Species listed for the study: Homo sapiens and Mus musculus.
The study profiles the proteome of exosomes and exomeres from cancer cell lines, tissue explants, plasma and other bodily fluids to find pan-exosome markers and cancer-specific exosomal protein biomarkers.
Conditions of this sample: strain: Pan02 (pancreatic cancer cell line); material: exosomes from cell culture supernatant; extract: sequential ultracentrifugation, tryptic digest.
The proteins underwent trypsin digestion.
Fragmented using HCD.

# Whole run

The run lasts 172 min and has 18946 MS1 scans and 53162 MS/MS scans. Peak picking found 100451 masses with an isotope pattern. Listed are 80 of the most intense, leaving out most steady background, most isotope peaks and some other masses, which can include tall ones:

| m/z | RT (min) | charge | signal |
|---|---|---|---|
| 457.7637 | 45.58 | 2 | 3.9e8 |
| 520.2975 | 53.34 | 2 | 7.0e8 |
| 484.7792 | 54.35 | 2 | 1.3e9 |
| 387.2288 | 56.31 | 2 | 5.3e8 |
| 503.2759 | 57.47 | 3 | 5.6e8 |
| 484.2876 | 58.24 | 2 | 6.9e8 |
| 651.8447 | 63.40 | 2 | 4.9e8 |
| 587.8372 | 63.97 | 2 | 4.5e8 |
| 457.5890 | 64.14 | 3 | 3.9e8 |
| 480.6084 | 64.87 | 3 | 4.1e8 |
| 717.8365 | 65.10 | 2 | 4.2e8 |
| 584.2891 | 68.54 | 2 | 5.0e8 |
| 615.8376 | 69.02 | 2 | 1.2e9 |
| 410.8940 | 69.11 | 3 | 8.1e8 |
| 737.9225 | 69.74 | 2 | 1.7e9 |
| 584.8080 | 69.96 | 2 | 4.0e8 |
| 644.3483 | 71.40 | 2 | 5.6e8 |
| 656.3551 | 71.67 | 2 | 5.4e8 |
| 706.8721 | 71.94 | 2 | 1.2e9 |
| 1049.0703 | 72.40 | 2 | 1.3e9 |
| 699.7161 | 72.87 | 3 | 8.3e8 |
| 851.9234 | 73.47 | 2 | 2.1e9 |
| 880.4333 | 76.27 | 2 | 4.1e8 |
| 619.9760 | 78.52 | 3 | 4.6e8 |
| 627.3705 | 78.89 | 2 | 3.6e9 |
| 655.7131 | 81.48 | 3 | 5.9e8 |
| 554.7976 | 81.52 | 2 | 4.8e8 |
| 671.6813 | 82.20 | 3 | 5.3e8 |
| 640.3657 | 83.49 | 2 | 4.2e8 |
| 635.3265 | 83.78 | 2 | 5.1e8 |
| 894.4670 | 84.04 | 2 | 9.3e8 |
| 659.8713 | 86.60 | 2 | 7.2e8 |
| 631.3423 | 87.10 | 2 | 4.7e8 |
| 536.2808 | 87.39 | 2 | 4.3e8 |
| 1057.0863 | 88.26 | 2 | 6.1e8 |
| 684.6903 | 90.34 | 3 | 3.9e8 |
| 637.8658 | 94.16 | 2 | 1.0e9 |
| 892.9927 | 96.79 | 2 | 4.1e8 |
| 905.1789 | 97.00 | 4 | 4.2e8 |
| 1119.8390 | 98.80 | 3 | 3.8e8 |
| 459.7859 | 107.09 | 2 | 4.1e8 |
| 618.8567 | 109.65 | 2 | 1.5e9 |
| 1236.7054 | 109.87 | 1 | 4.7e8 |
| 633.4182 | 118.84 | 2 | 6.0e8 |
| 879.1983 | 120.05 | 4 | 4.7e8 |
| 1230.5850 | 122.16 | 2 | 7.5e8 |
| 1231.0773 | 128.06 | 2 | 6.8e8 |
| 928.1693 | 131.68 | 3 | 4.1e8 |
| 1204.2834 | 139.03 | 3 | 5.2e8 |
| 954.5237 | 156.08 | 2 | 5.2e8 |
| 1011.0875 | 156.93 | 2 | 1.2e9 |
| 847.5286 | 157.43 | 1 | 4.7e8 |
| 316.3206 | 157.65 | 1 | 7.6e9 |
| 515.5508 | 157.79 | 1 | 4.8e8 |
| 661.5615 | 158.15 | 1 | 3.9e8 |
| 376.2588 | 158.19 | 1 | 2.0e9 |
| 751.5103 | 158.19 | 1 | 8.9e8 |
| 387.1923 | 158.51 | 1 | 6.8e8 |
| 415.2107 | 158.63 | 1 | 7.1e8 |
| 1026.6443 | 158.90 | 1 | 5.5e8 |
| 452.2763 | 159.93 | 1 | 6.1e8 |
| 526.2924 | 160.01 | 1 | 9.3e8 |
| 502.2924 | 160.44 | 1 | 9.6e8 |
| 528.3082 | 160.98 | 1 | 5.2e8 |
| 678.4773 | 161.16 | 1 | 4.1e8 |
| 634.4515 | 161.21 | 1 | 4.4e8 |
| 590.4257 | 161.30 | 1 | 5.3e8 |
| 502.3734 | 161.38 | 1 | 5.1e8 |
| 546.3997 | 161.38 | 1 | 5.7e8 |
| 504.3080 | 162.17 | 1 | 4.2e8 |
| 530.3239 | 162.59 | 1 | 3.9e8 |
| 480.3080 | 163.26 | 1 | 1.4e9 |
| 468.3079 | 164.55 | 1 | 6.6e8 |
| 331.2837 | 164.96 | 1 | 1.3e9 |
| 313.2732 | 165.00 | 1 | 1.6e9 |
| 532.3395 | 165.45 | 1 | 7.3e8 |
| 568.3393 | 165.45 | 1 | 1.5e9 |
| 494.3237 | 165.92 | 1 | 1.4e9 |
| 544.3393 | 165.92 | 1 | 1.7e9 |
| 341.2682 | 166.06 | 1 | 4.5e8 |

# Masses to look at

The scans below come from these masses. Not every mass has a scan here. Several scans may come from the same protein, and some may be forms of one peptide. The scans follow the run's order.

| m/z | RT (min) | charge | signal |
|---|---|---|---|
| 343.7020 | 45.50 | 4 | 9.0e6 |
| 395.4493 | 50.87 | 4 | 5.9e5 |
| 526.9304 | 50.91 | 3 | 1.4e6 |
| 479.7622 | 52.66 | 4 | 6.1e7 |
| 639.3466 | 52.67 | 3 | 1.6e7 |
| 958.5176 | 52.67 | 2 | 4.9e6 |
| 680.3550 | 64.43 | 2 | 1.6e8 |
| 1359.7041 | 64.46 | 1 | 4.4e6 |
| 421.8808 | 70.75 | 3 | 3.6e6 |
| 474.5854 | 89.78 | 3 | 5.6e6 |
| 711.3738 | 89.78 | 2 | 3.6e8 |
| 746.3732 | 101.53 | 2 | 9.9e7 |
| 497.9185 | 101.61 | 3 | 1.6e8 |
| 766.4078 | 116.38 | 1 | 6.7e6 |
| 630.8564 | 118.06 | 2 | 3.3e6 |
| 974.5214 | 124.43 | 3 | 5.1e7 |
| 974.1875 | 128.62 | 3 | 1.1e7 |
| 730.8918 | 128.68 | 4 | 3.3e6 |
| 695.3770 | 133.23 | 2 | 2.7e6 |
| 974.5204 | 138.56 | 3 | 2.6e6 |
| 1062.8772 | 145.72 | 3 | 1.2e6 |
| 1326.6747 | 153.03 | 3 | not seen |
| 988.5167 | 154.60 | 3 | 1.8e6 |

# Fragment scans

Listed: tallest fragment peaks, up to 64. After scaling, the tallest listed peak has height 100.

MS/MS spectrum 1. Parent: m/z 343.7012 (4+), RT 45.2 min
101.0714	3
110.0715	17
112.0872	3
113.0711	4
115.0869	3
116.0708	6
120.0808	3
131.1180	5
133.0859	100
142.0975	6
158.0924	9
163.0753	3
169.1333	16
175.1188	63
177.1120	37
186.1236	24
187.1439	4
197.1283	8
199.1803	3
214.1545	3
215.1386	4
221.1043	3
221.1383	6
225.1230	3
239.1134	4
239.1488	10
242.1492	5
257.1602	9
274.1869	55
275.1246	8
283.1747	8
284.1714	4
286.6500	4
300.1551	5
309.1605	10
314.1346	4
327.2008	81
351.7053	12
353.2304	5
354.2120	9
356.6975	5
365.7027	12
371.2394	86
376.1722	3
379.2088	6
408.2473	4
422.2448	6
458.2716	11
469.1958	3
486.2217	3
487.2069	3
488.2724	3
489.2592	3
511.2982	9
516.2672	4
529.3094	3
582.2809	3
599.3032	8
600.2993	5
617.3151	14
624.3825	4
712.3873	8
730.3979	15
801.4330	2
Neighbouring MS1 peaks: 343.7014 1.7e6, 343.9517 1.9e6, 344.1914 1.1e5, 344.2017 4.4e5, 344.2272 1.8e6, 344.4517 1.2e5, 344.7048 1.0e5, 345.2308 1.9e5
Fragment assignments:
* 175.1188 = y1
* 274.1869 = y2
* 371.2394 = y3
* 186.1236 = y3 2+
* 458.2716 = y4
* 529.3094 = y5
* 242.1492 = b2
* 379.2088 = b3
* 516.2672 = b4
* 617.3151 = b5
* 309.1605 = b5 2+
* 730.3979 = b6
* 365.7027 = b6 2+
* 422.2448 = b7 2+
* 158.0924 = y1-NH3
* 257.1602 = y2-NH3
* 353.2304 = y3-H2O
* 354.2120 = y3-NH3
* 511.2982 = y5-H2O
* 624.3825 = y6-H2O
* 225.1230 = b2-NH3
* 599.3032 = b5-H2O
* 300.1551 = b5-H2O 2+
* 712.3873 = b6-H2O
* 356.6975 = b6-H2O 2+
* 214.1545 = a2
* 488.2724 = a4
* 169.1333 = internal PV-CO
* 187.1439 = internal TL-CO
* 197.1283 = internal PV
* 215.1386 = internal TL
* 221.1043 = internal HT-H2O
* 239.1134 = internal HT
* 275.1246 = internal HH
* 376.1722 = internal HHT
* 489.2592 = internal HHTL
* 101.0714 = Q immonium
* 110.0715 = H immonium
* 112.0872 = R-NH3 immonium
Proposed sequence: IQHHTLLASPVR
Est. probability: 0.99

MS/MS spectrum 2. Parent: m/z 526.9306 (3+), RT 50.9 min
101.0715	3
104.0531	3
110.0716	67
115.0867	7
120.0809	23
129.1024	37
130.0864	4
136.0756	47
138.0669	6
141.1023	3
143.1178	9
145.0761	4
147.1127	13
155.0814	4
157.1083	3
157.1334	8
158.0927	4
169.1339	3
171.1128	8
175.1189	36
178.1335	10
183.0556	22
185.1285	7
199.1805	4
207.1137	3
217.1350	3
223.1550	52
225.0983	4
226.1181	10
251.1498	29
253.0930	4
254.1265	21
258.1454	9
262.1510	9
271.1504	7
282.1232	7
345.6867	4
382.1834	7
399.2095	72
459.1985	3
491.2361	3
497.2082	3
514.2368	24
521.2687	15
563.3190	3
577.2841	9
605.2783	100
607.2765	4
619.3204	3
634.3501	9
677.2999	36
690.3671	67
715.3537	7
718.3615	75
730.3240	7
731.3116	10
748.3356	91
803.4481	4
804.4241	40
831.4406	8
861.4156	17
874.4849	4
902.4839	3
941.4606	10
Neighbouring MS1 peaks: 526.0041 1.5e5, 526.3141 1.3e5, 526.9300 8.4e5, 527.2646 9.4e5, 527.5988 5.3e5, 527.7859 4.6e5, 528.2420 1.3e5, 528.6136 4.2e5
Fragment assignments:
* 175.1189 = y1
* 262.1510 = y2
* 399.2095 = y3
* 514.2368 = y4
* 677.2999 = y5
* 748.3356 = y6
* 861.4156 = y7
* 271.1504 = b2
* 491.2361 = b4
* 605.2783 = b5
* 718.3615 = b6
* 831.4406 = b7
* 902.4839 = b8
* 157.1083 = y1-H2O
* 158.0927 = y1-NH3
* 382.1834 = y3-NH3
* 497.2082 = y4-NH3
* 730.3240 = y6-H2O
* 731.3116 = y6-NH3
* 254.1265 = b2-NH3
* 577.2841 = a5
* 690.3671 = a6
* 803.4481 = a7
* 874.4849 = a8
* 157.1334 = internal IA-CO
* 185.1285 = internal IA
* 225.0983 = internal HS
* 253.0930 = internal DH
* 110.0716 = H immonium
* 136.0756 = Y immonium
Proposed sequence: NRYGNIIAYDHSR
Est. probability: 0.99

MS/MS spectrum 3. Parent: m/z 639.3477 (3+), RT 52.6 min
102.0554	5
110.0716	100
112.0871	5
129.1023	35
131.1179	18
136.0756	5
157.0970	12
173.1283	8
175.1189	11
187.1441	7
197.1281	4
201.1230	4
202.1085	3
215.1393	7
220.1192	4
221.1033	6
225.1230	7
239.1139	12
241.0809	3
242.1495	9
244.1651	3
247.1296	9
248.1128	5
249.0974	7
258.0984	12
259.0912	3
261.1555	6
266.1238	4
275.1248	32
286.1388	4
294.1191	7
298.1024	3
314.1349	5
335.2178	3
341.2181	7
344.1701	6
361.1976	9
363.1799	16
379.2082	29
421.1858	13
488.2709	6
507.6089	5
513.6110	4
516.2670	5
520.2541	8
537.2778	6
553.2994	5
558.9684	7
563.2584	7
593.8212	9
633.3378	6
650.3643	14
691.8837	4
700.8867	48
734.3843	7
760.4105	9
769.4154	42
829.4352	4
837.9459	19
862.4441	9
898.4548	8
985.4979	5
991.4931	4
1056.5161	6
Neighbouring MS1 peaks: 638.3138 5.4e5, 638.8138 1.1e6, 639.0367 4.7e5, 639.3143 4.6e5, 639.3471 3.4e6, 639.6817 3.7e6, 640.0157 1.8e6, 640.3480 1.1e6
Relative to scan 1, this peptide measures about 544.25 Da heavier. Shared peaks include that scan's b2, b3, b4 and y1.
Fragment assignments:
* 175.1189 = y1
* 363.1799 = y3
* 563.2584 = y5
* 537.2778 = y10 2+
* 593.8212 = y11 2+
* 650.3643 = y12 2+
* 700.8867 = y13 2+
* 769.4154 = y14 2+
* 837.9459 = y15 2+
* 558.9684 = y15 3+
* 242.1495 = b2
* 379.2082 = b3
* 516.2670 = b4
* 898.4548 = y8-NH3
* 1056.5161 = y10-NH3
* 691.8837 = y13-H2O 2+
* 760.4105 = y14-H2O 2+
* 829.4352 = y15-NH3 2+
* 225.1230 = b2-NH3
* 361.1976 = b3-H2O
* 488.2709 = a4
* 633.3378 = prec-H2O 3+
* 187.1441 = internal TL-CO
* 197.1281 = internal PV
* 215.1393 = internal TL
* 221.1033 = internal HT-H2O
* 239.1139 = internal HT
* 247.1296 = internal HH-CO
* 266.1238 = internal QH
* 275.1248 = internal HH
* 102.0554 = E immonium
* 110.0716 = H immonium
* 112.0871 = R-NH3 immonium
Proposed sequence: IQHHTLLASPVRAEMGR
Est. probability: 0.99

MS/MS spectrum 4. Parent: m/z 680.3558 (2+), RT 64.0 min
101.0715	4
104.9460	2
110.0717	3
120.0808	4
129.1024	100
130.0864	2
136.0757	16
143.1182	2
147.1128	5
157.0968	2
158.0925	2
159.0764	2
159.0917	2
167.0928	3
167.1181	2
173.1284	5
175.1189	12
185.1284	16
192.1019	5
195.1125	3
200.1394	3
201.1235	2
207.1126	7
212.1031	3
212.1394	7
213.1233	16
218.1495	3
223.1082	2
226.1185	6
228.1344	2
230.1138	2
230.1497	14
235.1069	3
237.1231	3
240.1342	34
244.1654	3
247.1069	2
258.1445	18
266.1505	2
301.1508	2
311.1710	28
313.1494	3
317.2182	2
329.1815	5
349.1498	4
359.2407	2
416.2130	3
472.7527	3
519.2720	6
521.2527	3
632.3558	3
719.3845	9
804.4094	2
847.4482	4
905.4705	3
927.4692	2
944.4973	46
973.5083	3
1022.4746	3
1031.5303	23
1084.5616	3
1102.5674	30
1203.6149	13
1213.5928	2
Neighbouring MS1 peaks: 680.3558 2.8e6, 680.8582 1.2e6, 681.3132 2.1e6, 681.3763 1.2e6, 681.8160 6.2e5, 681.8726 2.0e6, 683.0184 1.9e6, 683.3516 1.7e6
Fragment assignments:
* 175.1189 = y1
* 359.2407 = y3
* 519.2720 = y4
* 632.3558 = y5
* 719.3845 = y6
* 847.4482 = y7
* 944.4973 = y8
* 472.7527 = y8 2+
* 1031.5303 = y9
* 1102.5674 = y10
* 1203.6149 = y11
* 157.0968 = b1
* 258.1445 = b2
* 329.1815 = b3
* 416.2130 = b4
* 158.0925 = y1-NH3
* 927.4692 = y8-NH3
* 1084.5616 = y10-H2O
* 240.1342 = b2-H2O
* 311.1710 = b3-H2O
* 129.1024 = a1
* 230.1497 = a2
* 159.0764 = internal AS
* 173.1284 = internal SL-CO
* 185.1284 = internal AL
* 201.1235 = internal SL
* 226.1185 = internal PQ
* 313.1494 = internal SPQ
* 101.0715 = Q immonium
Proposed sequence: (+57.02)-VTASPQSLC(+57.02)ALR
Est. probability: 0.85

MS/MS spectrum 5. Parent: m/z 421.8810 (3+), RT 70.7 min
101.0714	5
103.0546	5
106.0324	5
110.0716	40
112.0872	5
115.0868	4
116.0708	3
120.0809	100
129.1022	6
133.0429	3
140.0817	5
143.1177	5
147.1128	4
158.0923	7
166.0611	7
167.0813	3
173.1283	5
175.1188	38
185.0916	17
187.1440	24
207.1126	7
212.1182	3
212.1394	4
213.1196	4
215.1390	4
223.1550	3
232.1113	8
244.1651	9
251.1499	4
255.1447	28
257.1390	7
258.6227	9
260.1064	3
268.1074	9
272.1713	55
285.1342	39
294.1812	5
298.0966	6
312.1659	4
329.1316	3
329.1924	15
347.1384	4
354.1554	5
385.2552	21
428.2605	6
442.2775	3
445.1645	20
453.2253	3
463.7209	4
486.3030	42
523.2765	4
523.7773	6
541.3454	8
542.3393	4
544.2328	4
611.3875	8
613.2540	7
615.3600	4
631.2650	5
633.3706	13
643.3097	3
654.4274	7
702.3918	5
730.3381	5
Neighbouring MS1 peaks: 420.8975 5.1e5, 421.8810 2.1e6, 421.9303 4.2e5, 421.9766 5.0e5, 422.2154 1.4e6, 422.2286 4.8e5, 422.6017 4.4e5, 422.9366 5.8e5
Fragment assignments:
* 175.1188 = y1
* 272.1713 = y2
* 385.2552 = y3
* 486.3030 = y4
* 633.3706 = y5
* 285.1342 = b2
* 445.1645 = b3
* 544.2328 = b4
* 631.2650 = b5
* 158.0923 = y1-NH3
* 255.1447 = y2-NH3
* 615.3600 = y5-H2O
* 702.3918 = y6-H2O
* 613.2540 = b5-H2O
* 257.1390 = a2
* 187.1440 = internal TL-CO
* 215.1390 = internal TL
* 232.1113 = internal C(+57.02)V-CO
* 260.1064 = internal C(+57.02)V
* 298.0966 = internal HC(+57.02)
* 347.1384 = internal C(+57.02)VS
* 110.0716 = H immonium
* 112.0872 = R-NH3 immonium
* 120.0809 = F immonium
* 133.0429 = C(cam) immonium
Proposed sequence: FHC(+57.02)VSFTLPR
Est. probability: 0.99

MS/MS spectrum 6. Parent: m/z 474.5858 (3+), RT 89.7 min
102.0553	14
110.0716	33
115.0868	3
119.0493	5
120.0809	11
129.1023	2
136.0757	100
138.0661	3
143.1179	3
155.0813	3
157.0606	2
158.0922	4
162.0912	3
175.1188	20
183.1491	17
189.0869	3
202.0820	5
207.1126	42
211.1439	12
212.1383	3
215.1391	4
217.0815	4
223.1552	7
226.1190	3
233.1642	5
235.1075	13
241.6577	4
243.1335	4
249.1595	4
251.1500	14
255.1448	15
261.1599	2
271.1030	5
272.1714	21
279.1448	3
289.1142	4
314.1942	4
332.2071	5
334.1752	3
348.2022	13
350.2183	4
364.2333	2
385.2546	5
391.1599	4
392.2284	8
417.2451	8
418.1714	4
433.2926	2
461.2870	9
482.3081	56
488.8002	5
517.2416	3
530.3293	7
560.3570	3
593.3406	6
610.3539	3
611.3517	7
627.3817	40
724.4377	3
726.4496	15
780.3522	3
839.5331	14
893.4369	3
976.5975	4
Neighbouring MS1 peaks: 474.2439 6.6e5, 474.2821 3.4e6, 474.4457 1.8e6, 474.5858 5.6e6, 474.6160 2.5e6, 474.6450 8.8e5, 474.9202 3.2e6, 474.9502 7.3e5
Fragment assignments:
* 175.1188 = y1
* 272.1714 = y2
* 385.2546 = y3
* 482.3081 = y4
* 241.6577 = y4 2+
* 611.3517 = y5
* 724.4377 = y6
* 202.0820 = b2
* 289.1142 = b3
* 158.0922 = y1-NH3
* 255.1448 = y2-NH3
* 593.3406 = y5-H2O
* 271.1030 = b3-H2O
* 418.1714 = b4-H2O
* 517.2416 = b5-H2O
* 183.1491 = internal PL-CO
* 207.1126 = internal SF-CO
* 211.1439 = internal PL
* 215.1391 = internal LE-CO
* 235.1075 = internal SF
* 243.1335 = internal LE
* 334.1752 = internal SFV
* 102.0553 = E immonium
* 120.0809 = F immonium
* 136.0757 = Y immonium
Proposed sequence: SNSFVYLEPLPR
Est. probability: 0.99

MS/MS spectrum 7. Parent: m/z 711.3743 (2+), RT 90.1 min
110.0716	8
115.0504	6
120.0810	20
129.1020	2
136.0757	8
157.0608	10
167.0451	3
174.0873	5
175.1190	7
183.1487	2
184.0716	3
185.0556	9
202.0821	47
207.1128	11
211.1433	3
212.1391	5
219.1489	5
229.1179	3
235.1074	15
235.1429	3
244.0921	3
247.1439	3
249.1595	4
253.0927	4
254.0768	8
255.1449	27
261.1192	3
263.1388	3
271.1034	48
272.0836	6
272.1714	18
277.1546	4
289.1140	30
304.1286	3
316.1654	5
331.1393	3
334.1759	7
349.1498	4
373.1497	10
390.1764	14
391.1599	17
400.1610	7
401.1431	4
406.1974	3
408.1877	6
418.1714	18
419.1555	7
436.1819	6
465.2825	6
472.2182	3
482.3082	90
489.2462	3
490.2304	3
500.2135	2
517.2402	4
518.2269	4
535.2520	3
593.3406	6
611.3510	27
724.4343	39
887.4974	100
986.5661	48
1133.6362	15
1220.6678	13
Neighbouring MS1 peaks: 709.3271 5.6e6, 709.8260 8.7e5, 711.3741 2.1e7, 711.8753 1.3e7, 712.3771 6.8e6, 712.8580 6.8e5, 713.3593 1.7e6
The same neutral mass as scan 6, at another charge and at about the same time. Recurring here: that scan's b2, b3, y1, y2, y4, y5 and y6.
Fragment assignments:
* 175.1190 = y1
* 272.1714 = y2
* 482.3082 = y4
* 611.3510 = y5
* 724.4343 = y6
* 887.4974 = y7
* 986.5661 = y8
* 1133.6362 = y9
* 1220.6678 = y10
* 202.0821 = b2
* 289.1140 = b3
* 436.1819 = b4
* 535.2520 = b5
* 255.1449 = y2-NH3
* 465.2825 = y4-NH3
* 593.3406 = y5-H2O
* 184.0716 = b2-H2O
* 185.0556 = b2-NH3
* 271.1034 = b3-H2O
* 418.1714 = b4-H2O
* 419.1555 = b4-NH3
* 517.2402 = b5-H2O
* 518.2269 = b5-NH3
* 174.0873 = a2
* 261.1192 = a3
* 408.1877 = a4
* 183.1487 = internal PL-CO
* 207.1128 = internal SF-CO
* 211.1433 = internal PL
* 219.1489 = internal FV-CO
* 235.1074 = internal SF
* 235.1429 = internal VY-CO
* 247.1439 = internal FV
* 249.1595 = internal YL-CO
* 263.1388 = internal VY
* 277.1546 = internal YL
* 316.1654 = internal SFV-H2O
* 331.1393 = internal NSF-H2O
* 334.1759 = internal SFV
* 349.1498 = internal NSF
* 406.1974 = internal YLE
* 120.0810 = F immonium
* 136.0757 = Y immonium
Proposed sequence: SNSFVYLEPLPR
Est. probability: 0.99

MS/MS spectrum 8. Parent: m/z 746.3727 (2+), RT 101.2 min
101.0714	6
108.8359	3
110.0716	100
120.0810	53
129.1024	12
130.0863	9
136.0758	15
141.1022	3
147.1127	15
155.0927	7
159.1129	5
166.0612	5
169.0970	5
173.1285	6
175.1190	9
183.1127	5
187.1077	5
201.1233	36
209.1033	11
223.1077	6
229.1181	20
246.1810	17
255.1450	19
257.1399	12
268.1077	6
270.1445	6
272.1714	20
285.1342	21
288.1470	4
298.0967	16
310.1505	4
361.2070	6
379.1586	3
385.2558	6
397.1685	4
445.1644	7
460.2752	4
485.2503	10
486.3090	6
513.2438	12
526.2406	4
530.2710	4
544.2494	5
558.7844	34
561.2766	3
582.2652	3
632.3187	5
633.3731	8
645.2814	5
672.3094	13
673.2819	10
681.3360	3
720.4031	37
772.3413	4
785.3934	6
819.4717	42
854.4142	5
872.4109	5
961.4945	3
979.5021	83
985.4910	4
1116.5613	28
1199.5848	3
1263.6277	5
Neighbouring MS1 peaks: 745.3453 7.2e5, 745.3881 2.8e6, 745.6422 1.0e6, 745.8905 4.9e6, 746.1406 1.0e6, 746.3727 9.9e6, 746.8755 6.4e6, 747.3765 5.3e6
Compared with scan 5, this peptide measures about 228.11 Da heavier. The peaks in common include scan 5's y1, y2, y3 and y5. Moved by the same mass: that scan's b2 to 513.2438 (b4 here), b3 to 673.2819 (b5 here), b4 to 772.3413 (b6 here).
Fragment assignments:
* 175.1190 = y1
* 272.1714 = y2
* 385.2558 = y3
* 633.3731 = y5
* 720.4031 = y6
* 819.4717 = y7
* 979.5021 = y8
* 1116.5613 = y9
* 558.7844 = y9 2+
* 1263.6277 = y10
* 632.3187 = y10 2+
* 229.1181 = b2
* 513.2438 = b4
* 673.2819 = b5
* 772.3413 = b6
* 255.1450 = y2-NH3
* 961.4945 = y8-H2O
* 201.1233 = a2
* 485.2503 = a4
* 645.2814 = a5
* 159.1129 = internal VS-CO
* 169.0970 = internal VS-H2O
* 187.1077 = internal VS
* 257.1399 = internal FH-CO
* 285.1342 = internal FH
* 298.0967 = internal HC(+57.02)
* 445.1644 = internal FHC(+57.02)
* 110.0716 = H immonium
* 120.0810 = F immonium
Proposed sequence: DLFHC(+57.02)VSFTLPR
Est. probability: 0.99

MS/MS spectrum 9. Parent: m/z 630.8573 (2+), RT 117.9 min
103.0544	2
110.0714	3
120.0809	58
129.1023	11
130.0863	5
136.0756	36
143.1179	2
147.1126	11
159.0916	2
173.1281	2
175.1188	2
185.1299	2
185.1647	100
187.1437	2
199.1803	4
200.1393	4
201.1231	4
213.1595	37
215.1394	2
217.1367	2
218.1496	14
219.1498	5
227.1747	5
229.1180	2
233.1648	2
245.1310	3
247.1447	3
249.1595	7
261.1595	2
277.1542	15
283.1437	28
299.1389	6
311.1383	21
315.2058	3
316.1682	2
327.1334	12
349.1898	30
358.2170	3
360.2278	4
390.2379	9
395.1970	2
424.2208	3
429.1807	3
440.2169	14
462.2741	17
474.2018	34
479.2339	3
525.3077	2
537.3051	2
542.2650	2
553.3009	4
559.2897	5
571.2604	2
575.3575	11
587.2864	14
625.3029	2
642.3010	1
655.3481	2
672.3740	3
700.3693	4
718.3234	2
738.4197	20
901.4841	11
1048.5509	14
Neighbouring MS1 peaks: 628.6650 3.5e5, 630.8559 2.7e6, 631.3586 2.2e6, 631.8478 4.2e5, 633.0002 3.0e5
Fragment assignments:
* 147.1126 = y1
* 218.1496 = y2
* 349.1898 = y3
* 462.2741 = y4
* 575.3575 = y5
* 738.4197 = y6
* 901.4841 = y7
* 1048.5509 = y8
* 213.1595 = b2
* 360.2278 = b3
* 129.1023 = y1-H2O
* 130.0863 = y1-NH3
* 200.1393 = y2-H2O
* 201.1231 = y2-NH3
* 185.1647 = a2
* 199.1803 = internal LI-CO
* 217.1367 = internal IM-CO
* 219.1498 = internal VF-CO
* 227.1747 = internal LI
* 245.1310 = internal IM
* 247.1447 = internal VF
* 249.1595 = internal YL-CO
* 277.1542 = internal YL
* 283.1437 = internal FY-CO
* 299.1389 = internal YY-CO
* 311.1383 = internal FY
* 316.1682 = internal IMA
* 327.1334 = internal YY
* 358.2170 = internal LIM
* 390.2379 = internal YLI
* 440.2169 = internal YYL
* 474.2018 = internal FYY
* 553.3009 = internal YYLI
* 587.2864 = internal FYYL
* 120.0809 = F immonium
* 136.0756 = Y immonium
Proposed sequence: LVFYYLIMAK
Est. probability: 0.99

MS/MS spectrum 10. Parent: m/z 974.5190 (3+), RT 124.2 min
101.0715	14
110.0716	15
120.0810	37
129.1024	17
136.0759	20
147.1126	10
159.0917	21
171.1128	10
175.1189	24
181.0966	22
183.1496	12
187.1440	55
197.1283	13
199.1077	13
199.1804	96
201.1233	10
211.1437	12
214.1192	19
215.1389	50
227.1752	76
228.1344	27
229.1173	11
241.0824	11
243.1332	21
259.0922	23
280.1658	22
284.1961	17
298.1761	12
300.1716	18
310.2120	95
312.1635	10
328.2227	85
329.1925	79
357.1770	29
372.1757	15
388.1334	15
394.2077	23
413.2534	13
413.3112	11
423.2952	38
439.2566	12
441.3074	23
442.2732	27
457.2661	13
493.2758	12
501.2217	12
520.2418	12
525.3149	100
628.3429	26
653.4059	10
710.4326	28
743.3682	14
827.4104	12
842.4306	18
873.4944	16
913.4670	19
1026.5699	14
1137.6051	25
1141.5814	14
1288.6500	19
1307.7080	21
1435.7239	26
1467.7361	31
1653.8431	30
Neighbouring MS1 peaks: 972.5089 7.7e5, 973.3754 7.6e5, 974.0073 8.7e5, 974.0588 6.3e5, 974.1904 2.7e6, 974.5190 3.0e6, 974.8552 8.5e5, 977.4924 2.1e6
Fragment assignments:
* 175.1189 = y1
* 329.1925 = y3
* 525.3149 = y5
* 653.4059 = y6
* 710.4326 = y7
* 873.4944 = y8
* 1137.6051 = y10
* 1307.7080 = y12
* 1467.7361 = y13
* 1653.8431 = y15
* 227.1752 = b2
* 328.2227 = b3
* 441.3074 = b4
* 312.1635 = y3-NH3
* 1288.6500 = y23-NH3 2+
* 310.2120 = b3-H2O
* 423.2952 = b4-H2O
* 199.1804 = a2
* 413.3112 = a4
* 171.1128 = internal GL
* 187.1440 = internal IT-CO
* 197.1283 = internal PV
* 201.1233 = internal EV-CO
* 215.1389 = internal IT
* 228.1344 = internal VQ
* 229.1173 = internal EV
* 241.0824 = internal EE-H2O
* 243.1332 = internal LE
* 259.0922 = internal EE
* 357.1770 = internal EVQ
* 372.1757 = internal LEE
* 388.1334 = internal EEE
* 457.2661 = internal TILE
* 501.2217 = internal LEEE
* 101.0715 = Q immonium
* 136.0759 = Y immonium
Proposed sequence: IITILEEEVQVSVC(+57.02)GLYTYGKPVPGR with an M+1 precursor
Est. probability: 0.85

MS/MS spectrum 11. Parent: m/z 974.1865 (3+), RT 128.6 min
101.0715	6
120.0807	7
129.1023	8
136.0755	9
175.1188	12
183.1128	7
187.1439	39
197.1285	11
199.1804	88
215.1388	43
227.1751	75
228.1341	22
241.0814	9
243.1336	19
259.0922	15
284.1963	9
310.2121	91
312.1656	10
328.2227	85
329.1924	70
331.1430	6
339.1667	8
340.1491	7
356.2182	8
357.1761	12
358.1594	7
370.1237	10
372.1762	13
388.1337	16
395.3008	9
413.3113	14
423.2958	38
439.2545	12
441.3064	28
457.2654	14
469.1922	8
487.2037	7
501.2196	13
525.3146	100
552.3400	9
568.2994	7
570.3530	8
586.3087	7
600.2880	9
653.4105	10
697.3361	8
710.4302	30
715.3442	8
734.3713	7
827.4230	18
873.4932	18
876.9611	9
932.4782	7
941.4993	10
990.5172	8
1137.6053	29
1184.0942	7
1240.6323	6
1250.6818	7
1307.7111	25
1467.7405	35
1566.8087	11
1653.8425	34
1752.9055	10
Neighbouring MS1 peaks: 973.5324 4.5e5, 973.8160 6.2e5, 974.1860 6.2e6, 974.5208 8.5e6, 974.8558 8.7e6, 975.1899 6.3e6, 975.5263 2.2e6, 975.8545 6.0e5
Fragment assignments:
* 175.1188 = y1
* 329.1924 = y3
* 525.3146 = y5
* 653.4105 = y6
* 710.4302 = y7
* 873.4932 = y8
* 1137.6053 = y10
* 1250.6818 = y11
* 1307.7111 = y12
* 1467.7405 = y13
* 734.3713 = y13 2+
* 1566.8087 = y14
* 1653.8425 = y15
* 827.4230 = y15 2+
* 1752.9055 = y16
* 876.9611 = y16 2+
* 990.5172 = y18 2+
* 1184.0942 = y21 2+
* 1240.6323 = y22 2+
* 227.1751 = b2
* 328.2227 = b3
* 441.3064 = b4
* 312.1656 = y3-NH3
* 932.4782 = y17-NH3 2+
* 310.2121 = b3-H2O
* 423.2958 = b4-H2O
* 199.1804 = a2
* 413.3113 = a4
* 187.1439 = internal IT-CO
* 197.1285 = internal PV
* 215.1388 = internal IT
* 228.1341 = internal VQ
* 241.0814 = internal EE-H2O
* 243.1336 = internal LE
* 259.0922 = internal EE
* 331.1430 = internal C(+57.02)GL
* 339.1667 = internal EVQ-H2O
* 340.1491 = internal EEV-H2O
* 356.2182 = internal ILE
* 357.1761 = internal EVQ
* 358.1594 = internal EEV
* 370.1237 = internal EEE-H2O
* 372.1762 = internal LEE
* 388.1337 = internal EEE
* 457.2654 = internal TILE
* 487.2037 = internal EEEV
* 501.2196 = internal LEEE
* 101.0715 = Q immonium
* 136.0755 = Y immonium
Proposed sequence: IITILEEEVQVSVC(+57.02)GLYTYGKPVPGR
Est. probability: 0.99

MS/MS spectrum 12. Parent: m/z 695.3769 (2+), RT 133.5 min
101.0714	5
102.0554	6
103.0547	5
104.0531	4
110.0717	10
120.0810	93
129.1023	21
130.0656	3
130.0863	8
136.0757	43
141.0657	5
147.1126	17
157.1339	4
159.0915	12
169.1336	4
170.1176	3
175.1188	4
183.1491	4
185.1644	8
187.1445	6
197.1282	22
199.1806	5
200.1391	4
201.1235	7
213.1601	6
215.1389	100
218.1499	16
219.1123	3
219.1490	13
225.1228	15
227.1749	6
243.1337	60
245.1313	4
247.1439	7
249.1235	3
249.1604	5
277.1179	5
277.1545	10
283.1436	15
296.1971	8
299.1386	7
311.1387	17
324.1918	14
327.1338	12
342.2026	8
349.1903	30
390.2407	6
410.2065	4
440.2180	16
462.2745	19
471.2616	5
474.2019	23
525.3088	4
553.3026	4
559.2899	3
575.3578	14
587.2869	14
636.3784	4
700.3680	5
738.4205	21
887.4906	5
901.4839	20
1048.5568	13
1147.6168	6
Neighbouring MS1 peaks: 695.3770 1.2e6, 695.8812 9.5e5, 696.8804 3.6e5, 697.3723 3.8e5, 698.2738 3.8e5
Compared with scan 9, the neutral mass is about 129.04 Da heavier. Recurring here: that scan's y1, y2, y3, y4, y5, y6, y7 and y8. Shifted by that mass: that scan's b2 to 342.2026 (b3 here).
Fragment assignments:
* 147.1126 = y1
* 218.1499 = y2
* 349.1903 = y3
* 462.2745 = y4
* 575.3578 = y5
* 738.4205 = y6
* 901.4839 = y7
* 1048.5568 = y8
* 1147.6168 = y9
* 243.1337 = b2
* 342.2026 = b3
* 129.1023 = y1-H2O
* 130.0863 = y1-NH3
* 200.1391 = y2-H2O
* 201.1235 = y2-NH3
* 225.1228 = b2-H2O
* 324.1918 = b3-H2O
* 471.2616 = b4-H2O
* 102.0554 = a1
* 215.1389 = a2
* 185.1644 = internal LV-CO
* 199.1806 = internal LI-CO
* 213.1601 = internal LV
* 219.1490 = internal VF-CO
* 227.1749 = internal LI
* 245.1313 = internal IM
* 247.1439 = internal VF
* 249.1604 = internal YL-CO
* 277.1545 = internal YL
* 283.1436 = internal FY-CO
* 299.1386 = internal YY-CO
* 311.1387 = internal FY
* 327.1338 = internal YY
* 390.2407 = internal YLI
* 410.2065 = internal VFY
* 440.2180 = internal YYL
* 474.2019 = internal FYY
* 553.3026 = internal YYLI
* 587.2869 = internal FYYL
* 104.0531 = M immonium
* 120.0810 = F immonium
* 136.0757 = Y immonium
Proposed sequence: ELVFYYLIMAK
Est. probability: 0.99

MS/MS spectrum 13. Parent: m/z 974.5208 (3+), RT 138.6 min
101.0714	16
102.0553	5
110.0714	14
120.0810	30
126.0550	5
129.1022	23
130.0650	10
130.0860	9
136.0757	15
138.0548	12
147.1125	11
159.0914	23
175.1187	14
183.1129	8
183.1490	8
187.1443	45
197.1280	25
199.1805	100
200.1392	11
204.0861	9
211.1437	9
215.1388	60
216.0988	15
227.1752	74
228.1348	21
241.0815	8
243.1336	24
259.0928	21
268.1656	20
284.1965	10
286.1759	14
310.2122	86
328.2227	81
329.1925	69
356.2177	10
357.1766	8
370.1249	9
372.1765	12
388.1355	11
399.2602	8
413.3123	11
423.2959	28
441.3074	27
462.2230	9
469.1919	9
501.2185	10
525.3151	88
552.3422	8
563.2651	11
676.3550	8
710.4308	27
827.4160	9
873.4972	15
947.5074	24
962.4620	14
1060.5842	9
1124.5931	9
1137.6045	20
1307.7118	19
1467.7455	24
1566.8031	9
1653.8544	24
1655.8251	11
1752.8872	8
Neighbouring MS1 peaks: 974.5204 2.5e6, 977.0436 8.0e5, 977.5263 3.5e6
Fragment assignments:
* 175.1187 = y1
* 329.1925 = y3
* 525.3151 = y5
* 710.4308 = y7
* 873.4972 = y8
* 1137.6045 = y10
* 1307.7118 = y12
* 1467.7455 = y13
* 1566.8031 = y14
* 1653.8544 = y15
* 827.4160 = y15 2+
* 227.1752 = b2
* 328.2227 = b3
* 441.3074 = b4
* 310.2122 = b3-H2O
* 423.2959 = b4-H2O
* 199.1805 = a2
* 413.3123 = a4
* 187.1443 = internal IT-CO
* 197.1280 = internal PV
* 200.1392 = internal VQ-CO
* 215.1388 = internal IT
* 228.1348 = internal VQ
* 241.0815 = internal EE-H2O
* 243.1336 = internal LE
* 259.0928 = internal EE
* 268.1656 = internal VSV-H2O
* 286.1759 = internal VSV
* 356.2177 = internal ILE
* 357.1766 = internal EVQ
* 370.1249 = internal EEE-H2O
* 372.1765 = internal LEE
* 388.1355 = internal EEE
* 501.2185 = internal LEEE
* 101.0714 = Q immonium
* 102.0553 = E immonium
* 136.0757 = Y immonium
Proposed sequence: IITILEEEVQVSVC(+57.02)GLYTYGKPVPGR with an M+1 precursor
Est. probability: 0.90

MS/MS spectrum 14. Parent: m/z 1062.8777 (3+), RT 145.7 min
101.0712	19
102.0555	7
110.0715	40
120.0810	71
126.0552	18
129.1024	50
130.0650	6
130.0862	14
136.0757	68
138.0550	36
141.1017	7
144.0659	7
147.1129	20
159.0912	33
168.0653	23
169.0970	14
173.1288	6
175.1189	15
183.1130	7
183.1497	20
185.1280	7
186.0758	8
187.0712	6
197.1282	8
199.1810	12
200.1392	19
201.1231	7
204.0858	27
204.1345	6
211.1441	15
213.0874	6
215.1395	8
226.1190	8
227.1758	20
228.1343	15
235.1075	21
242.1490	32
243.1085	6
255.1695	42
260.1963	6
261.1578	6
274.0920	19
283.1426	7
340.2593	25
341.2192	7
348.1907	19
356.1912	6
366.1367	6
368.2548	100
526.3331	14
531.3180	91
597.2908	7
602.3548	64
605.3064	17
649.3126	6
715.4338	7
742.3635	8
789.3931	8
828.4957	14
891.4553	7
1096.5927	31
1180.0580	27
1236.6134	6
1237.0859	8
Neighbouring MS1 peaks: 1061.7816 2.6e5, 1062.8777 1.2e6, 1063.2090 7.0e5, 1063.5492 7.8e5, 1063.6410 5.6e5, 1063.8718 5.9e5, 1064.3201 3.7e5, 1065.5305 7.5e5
Fragment assignments:
* 147.1129 = y1
* 261.1578 = y2
* 605.3064 = y5
* 742.3635 = y6
* 1180.0580 = y21 2+
* 1236.6134 = y22 2+
* 255.1695 = b2
* 368.2548 = b3
* 531.3180 = b4
* 602.3548 = b5
* 715.4338 = b6
* 129.1024 = y1-H2O
* 130.0862 = y1-NH3
* 227.1758 = a2
* 340.2593 = a3
* 183.1497 = internal LP-CO
* 185.1280 = internal AI
* 187.0712 = internal GE
* 211.1441 = internal LP
* 213.0874 = internal PD
* 235.1075 = internal YA
* 348.1907 = internal IYA
* 597.2908 = internal PDGEVV
* 102.0555 = E immonium
* 110.0715 = H immonium
* 136.0757 = Y immonium
Proposed sequence: (+27.99)-LLIYAILPDGEVVGDSARYEIEHC(+57.02)LANK
Est. probability: 0.40

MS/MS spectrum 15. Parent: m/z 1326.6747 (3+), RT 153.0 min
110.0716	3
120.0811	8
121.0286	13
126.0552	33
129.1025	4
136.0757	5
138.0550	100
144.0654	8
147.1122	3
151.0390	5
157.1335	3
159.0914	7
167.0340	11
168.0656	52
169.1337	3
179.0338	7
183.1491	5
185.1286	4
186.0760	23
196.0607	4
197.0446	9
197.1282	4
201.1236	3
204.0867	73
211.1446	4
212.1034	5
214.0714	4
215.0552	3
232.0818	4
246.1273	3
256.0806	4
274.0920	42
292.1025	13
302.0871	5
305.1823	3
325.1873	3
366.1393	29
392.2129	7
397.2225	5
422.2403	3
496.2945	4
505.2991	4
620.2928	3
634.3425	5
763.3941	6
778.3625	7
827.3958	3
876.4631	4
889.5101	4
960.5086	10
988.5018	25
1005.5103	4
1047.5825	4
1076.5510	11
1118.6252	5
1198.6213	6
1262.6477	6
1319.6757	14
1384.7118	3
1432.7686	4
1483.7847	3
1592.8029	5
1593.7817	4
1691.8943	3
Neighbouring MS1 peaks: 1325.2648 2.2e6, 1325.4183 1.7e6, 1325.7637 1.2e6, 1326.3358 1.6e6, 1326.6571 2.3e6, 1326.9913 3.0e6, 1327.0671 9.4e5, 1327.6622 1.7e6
Fragment assignments:
* 147.1122 = y1
* 305.1823 = y3
* 392.2129 = y4
* 505.2991 = y5
* 634.3425 = y6
* 763.3941 = y7
* 876.4631 = y8
* 1005.5103 = y9
* 1076.5510 = y10
* 1262.6477 = y12
* 1319.6757 = y13
* 1432.7686 = y14
* 1592.8029 = y15
* 620.2928 = b4
* 778.3625 = b6
* 988.5018 = b8
* 1198.6213 = b10
* 1384.7118 = b11
* 1483.7847 = b12
* 129.1025 = y1-H2O
* 960.5086 = a8
* 397.2225 = internal PLW
* 496.2945 = internal PLWV
* 136.0757 = Y immonium
* 159.0914 = W immonium
Proposed sequence: NRYWGTPIPLWVSEDLEEVVC(+57.02)IGSVAELEELSGTK with an M+2 precursor
Est. probability: 0.90

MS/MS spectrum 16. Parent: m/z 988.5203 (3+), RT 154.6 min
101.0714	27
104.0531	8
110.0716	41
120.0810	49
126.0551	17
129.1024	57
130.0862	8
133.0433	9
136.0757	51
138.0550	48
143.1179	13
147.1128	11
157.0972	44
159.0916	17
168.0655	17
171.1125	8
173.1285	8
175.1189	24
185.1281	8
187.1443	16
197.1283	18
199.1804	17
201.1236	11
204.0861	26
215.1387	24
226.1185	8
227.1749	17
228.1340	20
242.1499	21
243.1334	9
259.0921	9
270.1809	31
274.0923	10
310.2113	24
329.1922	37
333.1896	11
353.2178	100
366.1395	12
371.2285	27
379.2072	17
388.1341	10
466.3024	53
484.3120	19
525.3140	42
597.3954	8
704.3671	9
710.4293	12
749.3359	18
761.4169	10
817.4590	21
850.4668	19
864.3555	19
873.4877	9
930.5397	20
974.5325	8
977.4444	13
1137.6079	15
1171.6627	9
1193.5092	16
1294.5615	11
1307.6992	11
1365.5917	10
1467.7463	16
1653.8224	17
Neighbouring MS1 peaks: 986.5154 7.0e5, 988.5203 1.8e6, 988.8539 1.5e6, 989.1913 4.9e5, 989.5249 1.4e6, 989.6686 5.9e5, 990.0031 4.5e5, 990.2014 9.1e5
Compared with scan 11, this peptide measures about 43.00 Da heavier. Shared peaks include scan 11's y3, y5, y7, y8, y10, y12, y13 and y15. Moved by the same mass: scan 11's b2 to 270.1809, b3 to 371.2285, b4 to 484.3120.
Fragment assignments:
* 175.1189 = y1
* 329.1922 = y3
* 525.3140 = y5
* 710.4293 = y7
* 873.4877 = y8
* 974.5325 = y9
* 1137.6079 = y10
* 1307.6992 = y12
* 1467.7463 = y13
* 1653.8224 = y15
* 157.0972 = b1
* 270.1809 = b2
* 371.2285 = b3
* 484.3120 = b4
* 597.3954 = b5
* 353.2178 = b3-H2O
* 466.3024 = b4-H2O
* 129.1024 = a1
* 143.1179 = internal GL-CO
* 171.1125 = internal GL
* 187.1443 = internal IT-CO
* 197.1283 = internal PV
* 199.1804 = internal IL-CO
* 215.1387 = internal IT
* 227.1749 = internal IL
* 228.1340 = internal VQ
* 243.1334 = internal LE
* 259.0921 = internal EE
* 388.1341 = internal EEE
* 101.0714 = Q immonium
* 133.0433 = C(cam) immonium
* 136.0757 = Y immonium
Proposed sequence: (+43.01)-IITILEEEVQVSVC(+57.02)GLYTYGKPVPGR
Est. probability: 0.90

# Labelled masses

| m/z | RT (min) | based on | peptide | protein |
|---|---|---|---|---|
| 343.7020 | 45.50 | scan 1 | IQHHTLLASPVR | A2M of Bos taurus, a contaminant |
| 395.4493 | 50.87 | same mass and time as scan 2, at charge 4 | NRYGNIIAYDHSR | Ptprk (or a close relative) |
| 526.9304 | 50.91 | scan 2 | NRYGNIIAYDHSR | Ptprk (or a close relative) |
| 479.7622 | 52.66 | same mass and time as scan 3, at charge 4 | IQHHTLLASPVRAEMGR | A2M of Bos taurus, a contaminant |
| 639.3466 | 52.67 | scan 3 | IQHHTLLASPVRAEMGR | A2M of Bos taurus, a contaminant |
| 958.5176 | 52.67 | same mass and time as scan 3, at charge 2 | IQHHTLLASPVRAEMGR | A2M of Bos taurus, a contaminant |
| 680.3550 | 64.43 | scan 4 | (+57.02)-VTASPQSLC(+57.02)ALR | A2M of Bos taurus, a contaminant |
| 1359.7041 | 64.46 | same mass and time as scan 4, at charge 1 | (+57.02)-VTASPQSLC(+57.02)ALR | A2M of Bos taurus, a contaminant |
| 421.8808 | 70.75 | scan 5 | FHC(+57.02)VSFTLPR | A2M of Bos taurus, a contaminant |
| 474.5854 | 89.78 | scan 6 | SNSFVYLEPLPR | A2M of Bos taurus, a contaminant |
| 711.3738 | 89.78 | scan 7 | SNSFVYLEPLPR | A2M of Bos taurus, a contaminant |
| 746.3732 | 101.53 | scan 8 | DLFHC(+57.02)VSFTLPR | A2M of Bos taurus, a contaminant |
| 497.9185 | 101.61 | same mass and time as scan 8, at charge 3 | DLFHC(+57.02)VSFTLPR | A2M of Bos taurus, a contaminant |
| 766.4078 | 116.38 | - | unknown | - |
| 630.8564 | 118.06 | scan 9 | LVFYYLIMAK | A2M of Bos taurus, a contaminant |
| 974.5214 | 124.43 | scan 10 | IITILEEEVQVSVC(+57.02)GLYTYGKPVPGR with an M+1 precursor | A2M of Bos taurus, a contaminant |
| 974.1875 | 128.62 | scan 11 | IITILEEEVQVSVC(+57.02)GLYTYGKPVPGR | A2M of Bos taurus, a contaminant |
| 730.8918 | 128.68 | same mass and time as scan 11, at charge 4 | IITILEEEVQVSVC(+57.02)GLYTYGKPVPGR | A2M of Bos taurus, a contaminant |
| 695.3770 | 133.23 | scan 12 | ELVFYYLIMAK | A2M of Bos taurus, a contaminant |
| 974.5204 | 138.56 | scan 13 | IITILEEEVQVSVC(+57.02)GLYTYGKPVPGR with an M+1 precursor | A2M of Bos taurus, a contaminant |
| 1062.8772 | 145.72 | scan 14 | (+27.99)-LLIYAILPDGEVVGDSARYEIEHC(+57.02)LANK (only a guess) | A2M of Bos taurus, a contaminant, if the peptide is right |
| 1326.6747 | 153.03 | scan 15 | NRYWGTPIPLWVSEDLEEVVC(+57.02)IGSVAELEELSGTK with an M+2 precursor | Iars1 |
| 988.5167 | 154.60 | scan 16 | (+43.01)-IITILEEEVQVSVC(+57.02)GLYTYGKPVPGR | A2M of Bos taurus, a contaminant |

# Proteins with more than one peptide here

- Scans 1, 3, 4, 5, 6, 7, 8, 9, 10, 11, 12, 13 and 16: 9 peptides of Alpha-2-macroglobulin (A2M, Q7SIH1, Bos taurus), a common contaminant. These scans cover residues 82-93, 238-263, 455-466, 492-502, 587-598 and 699-715 of its 1510 residues. Scan 14 may belong here too.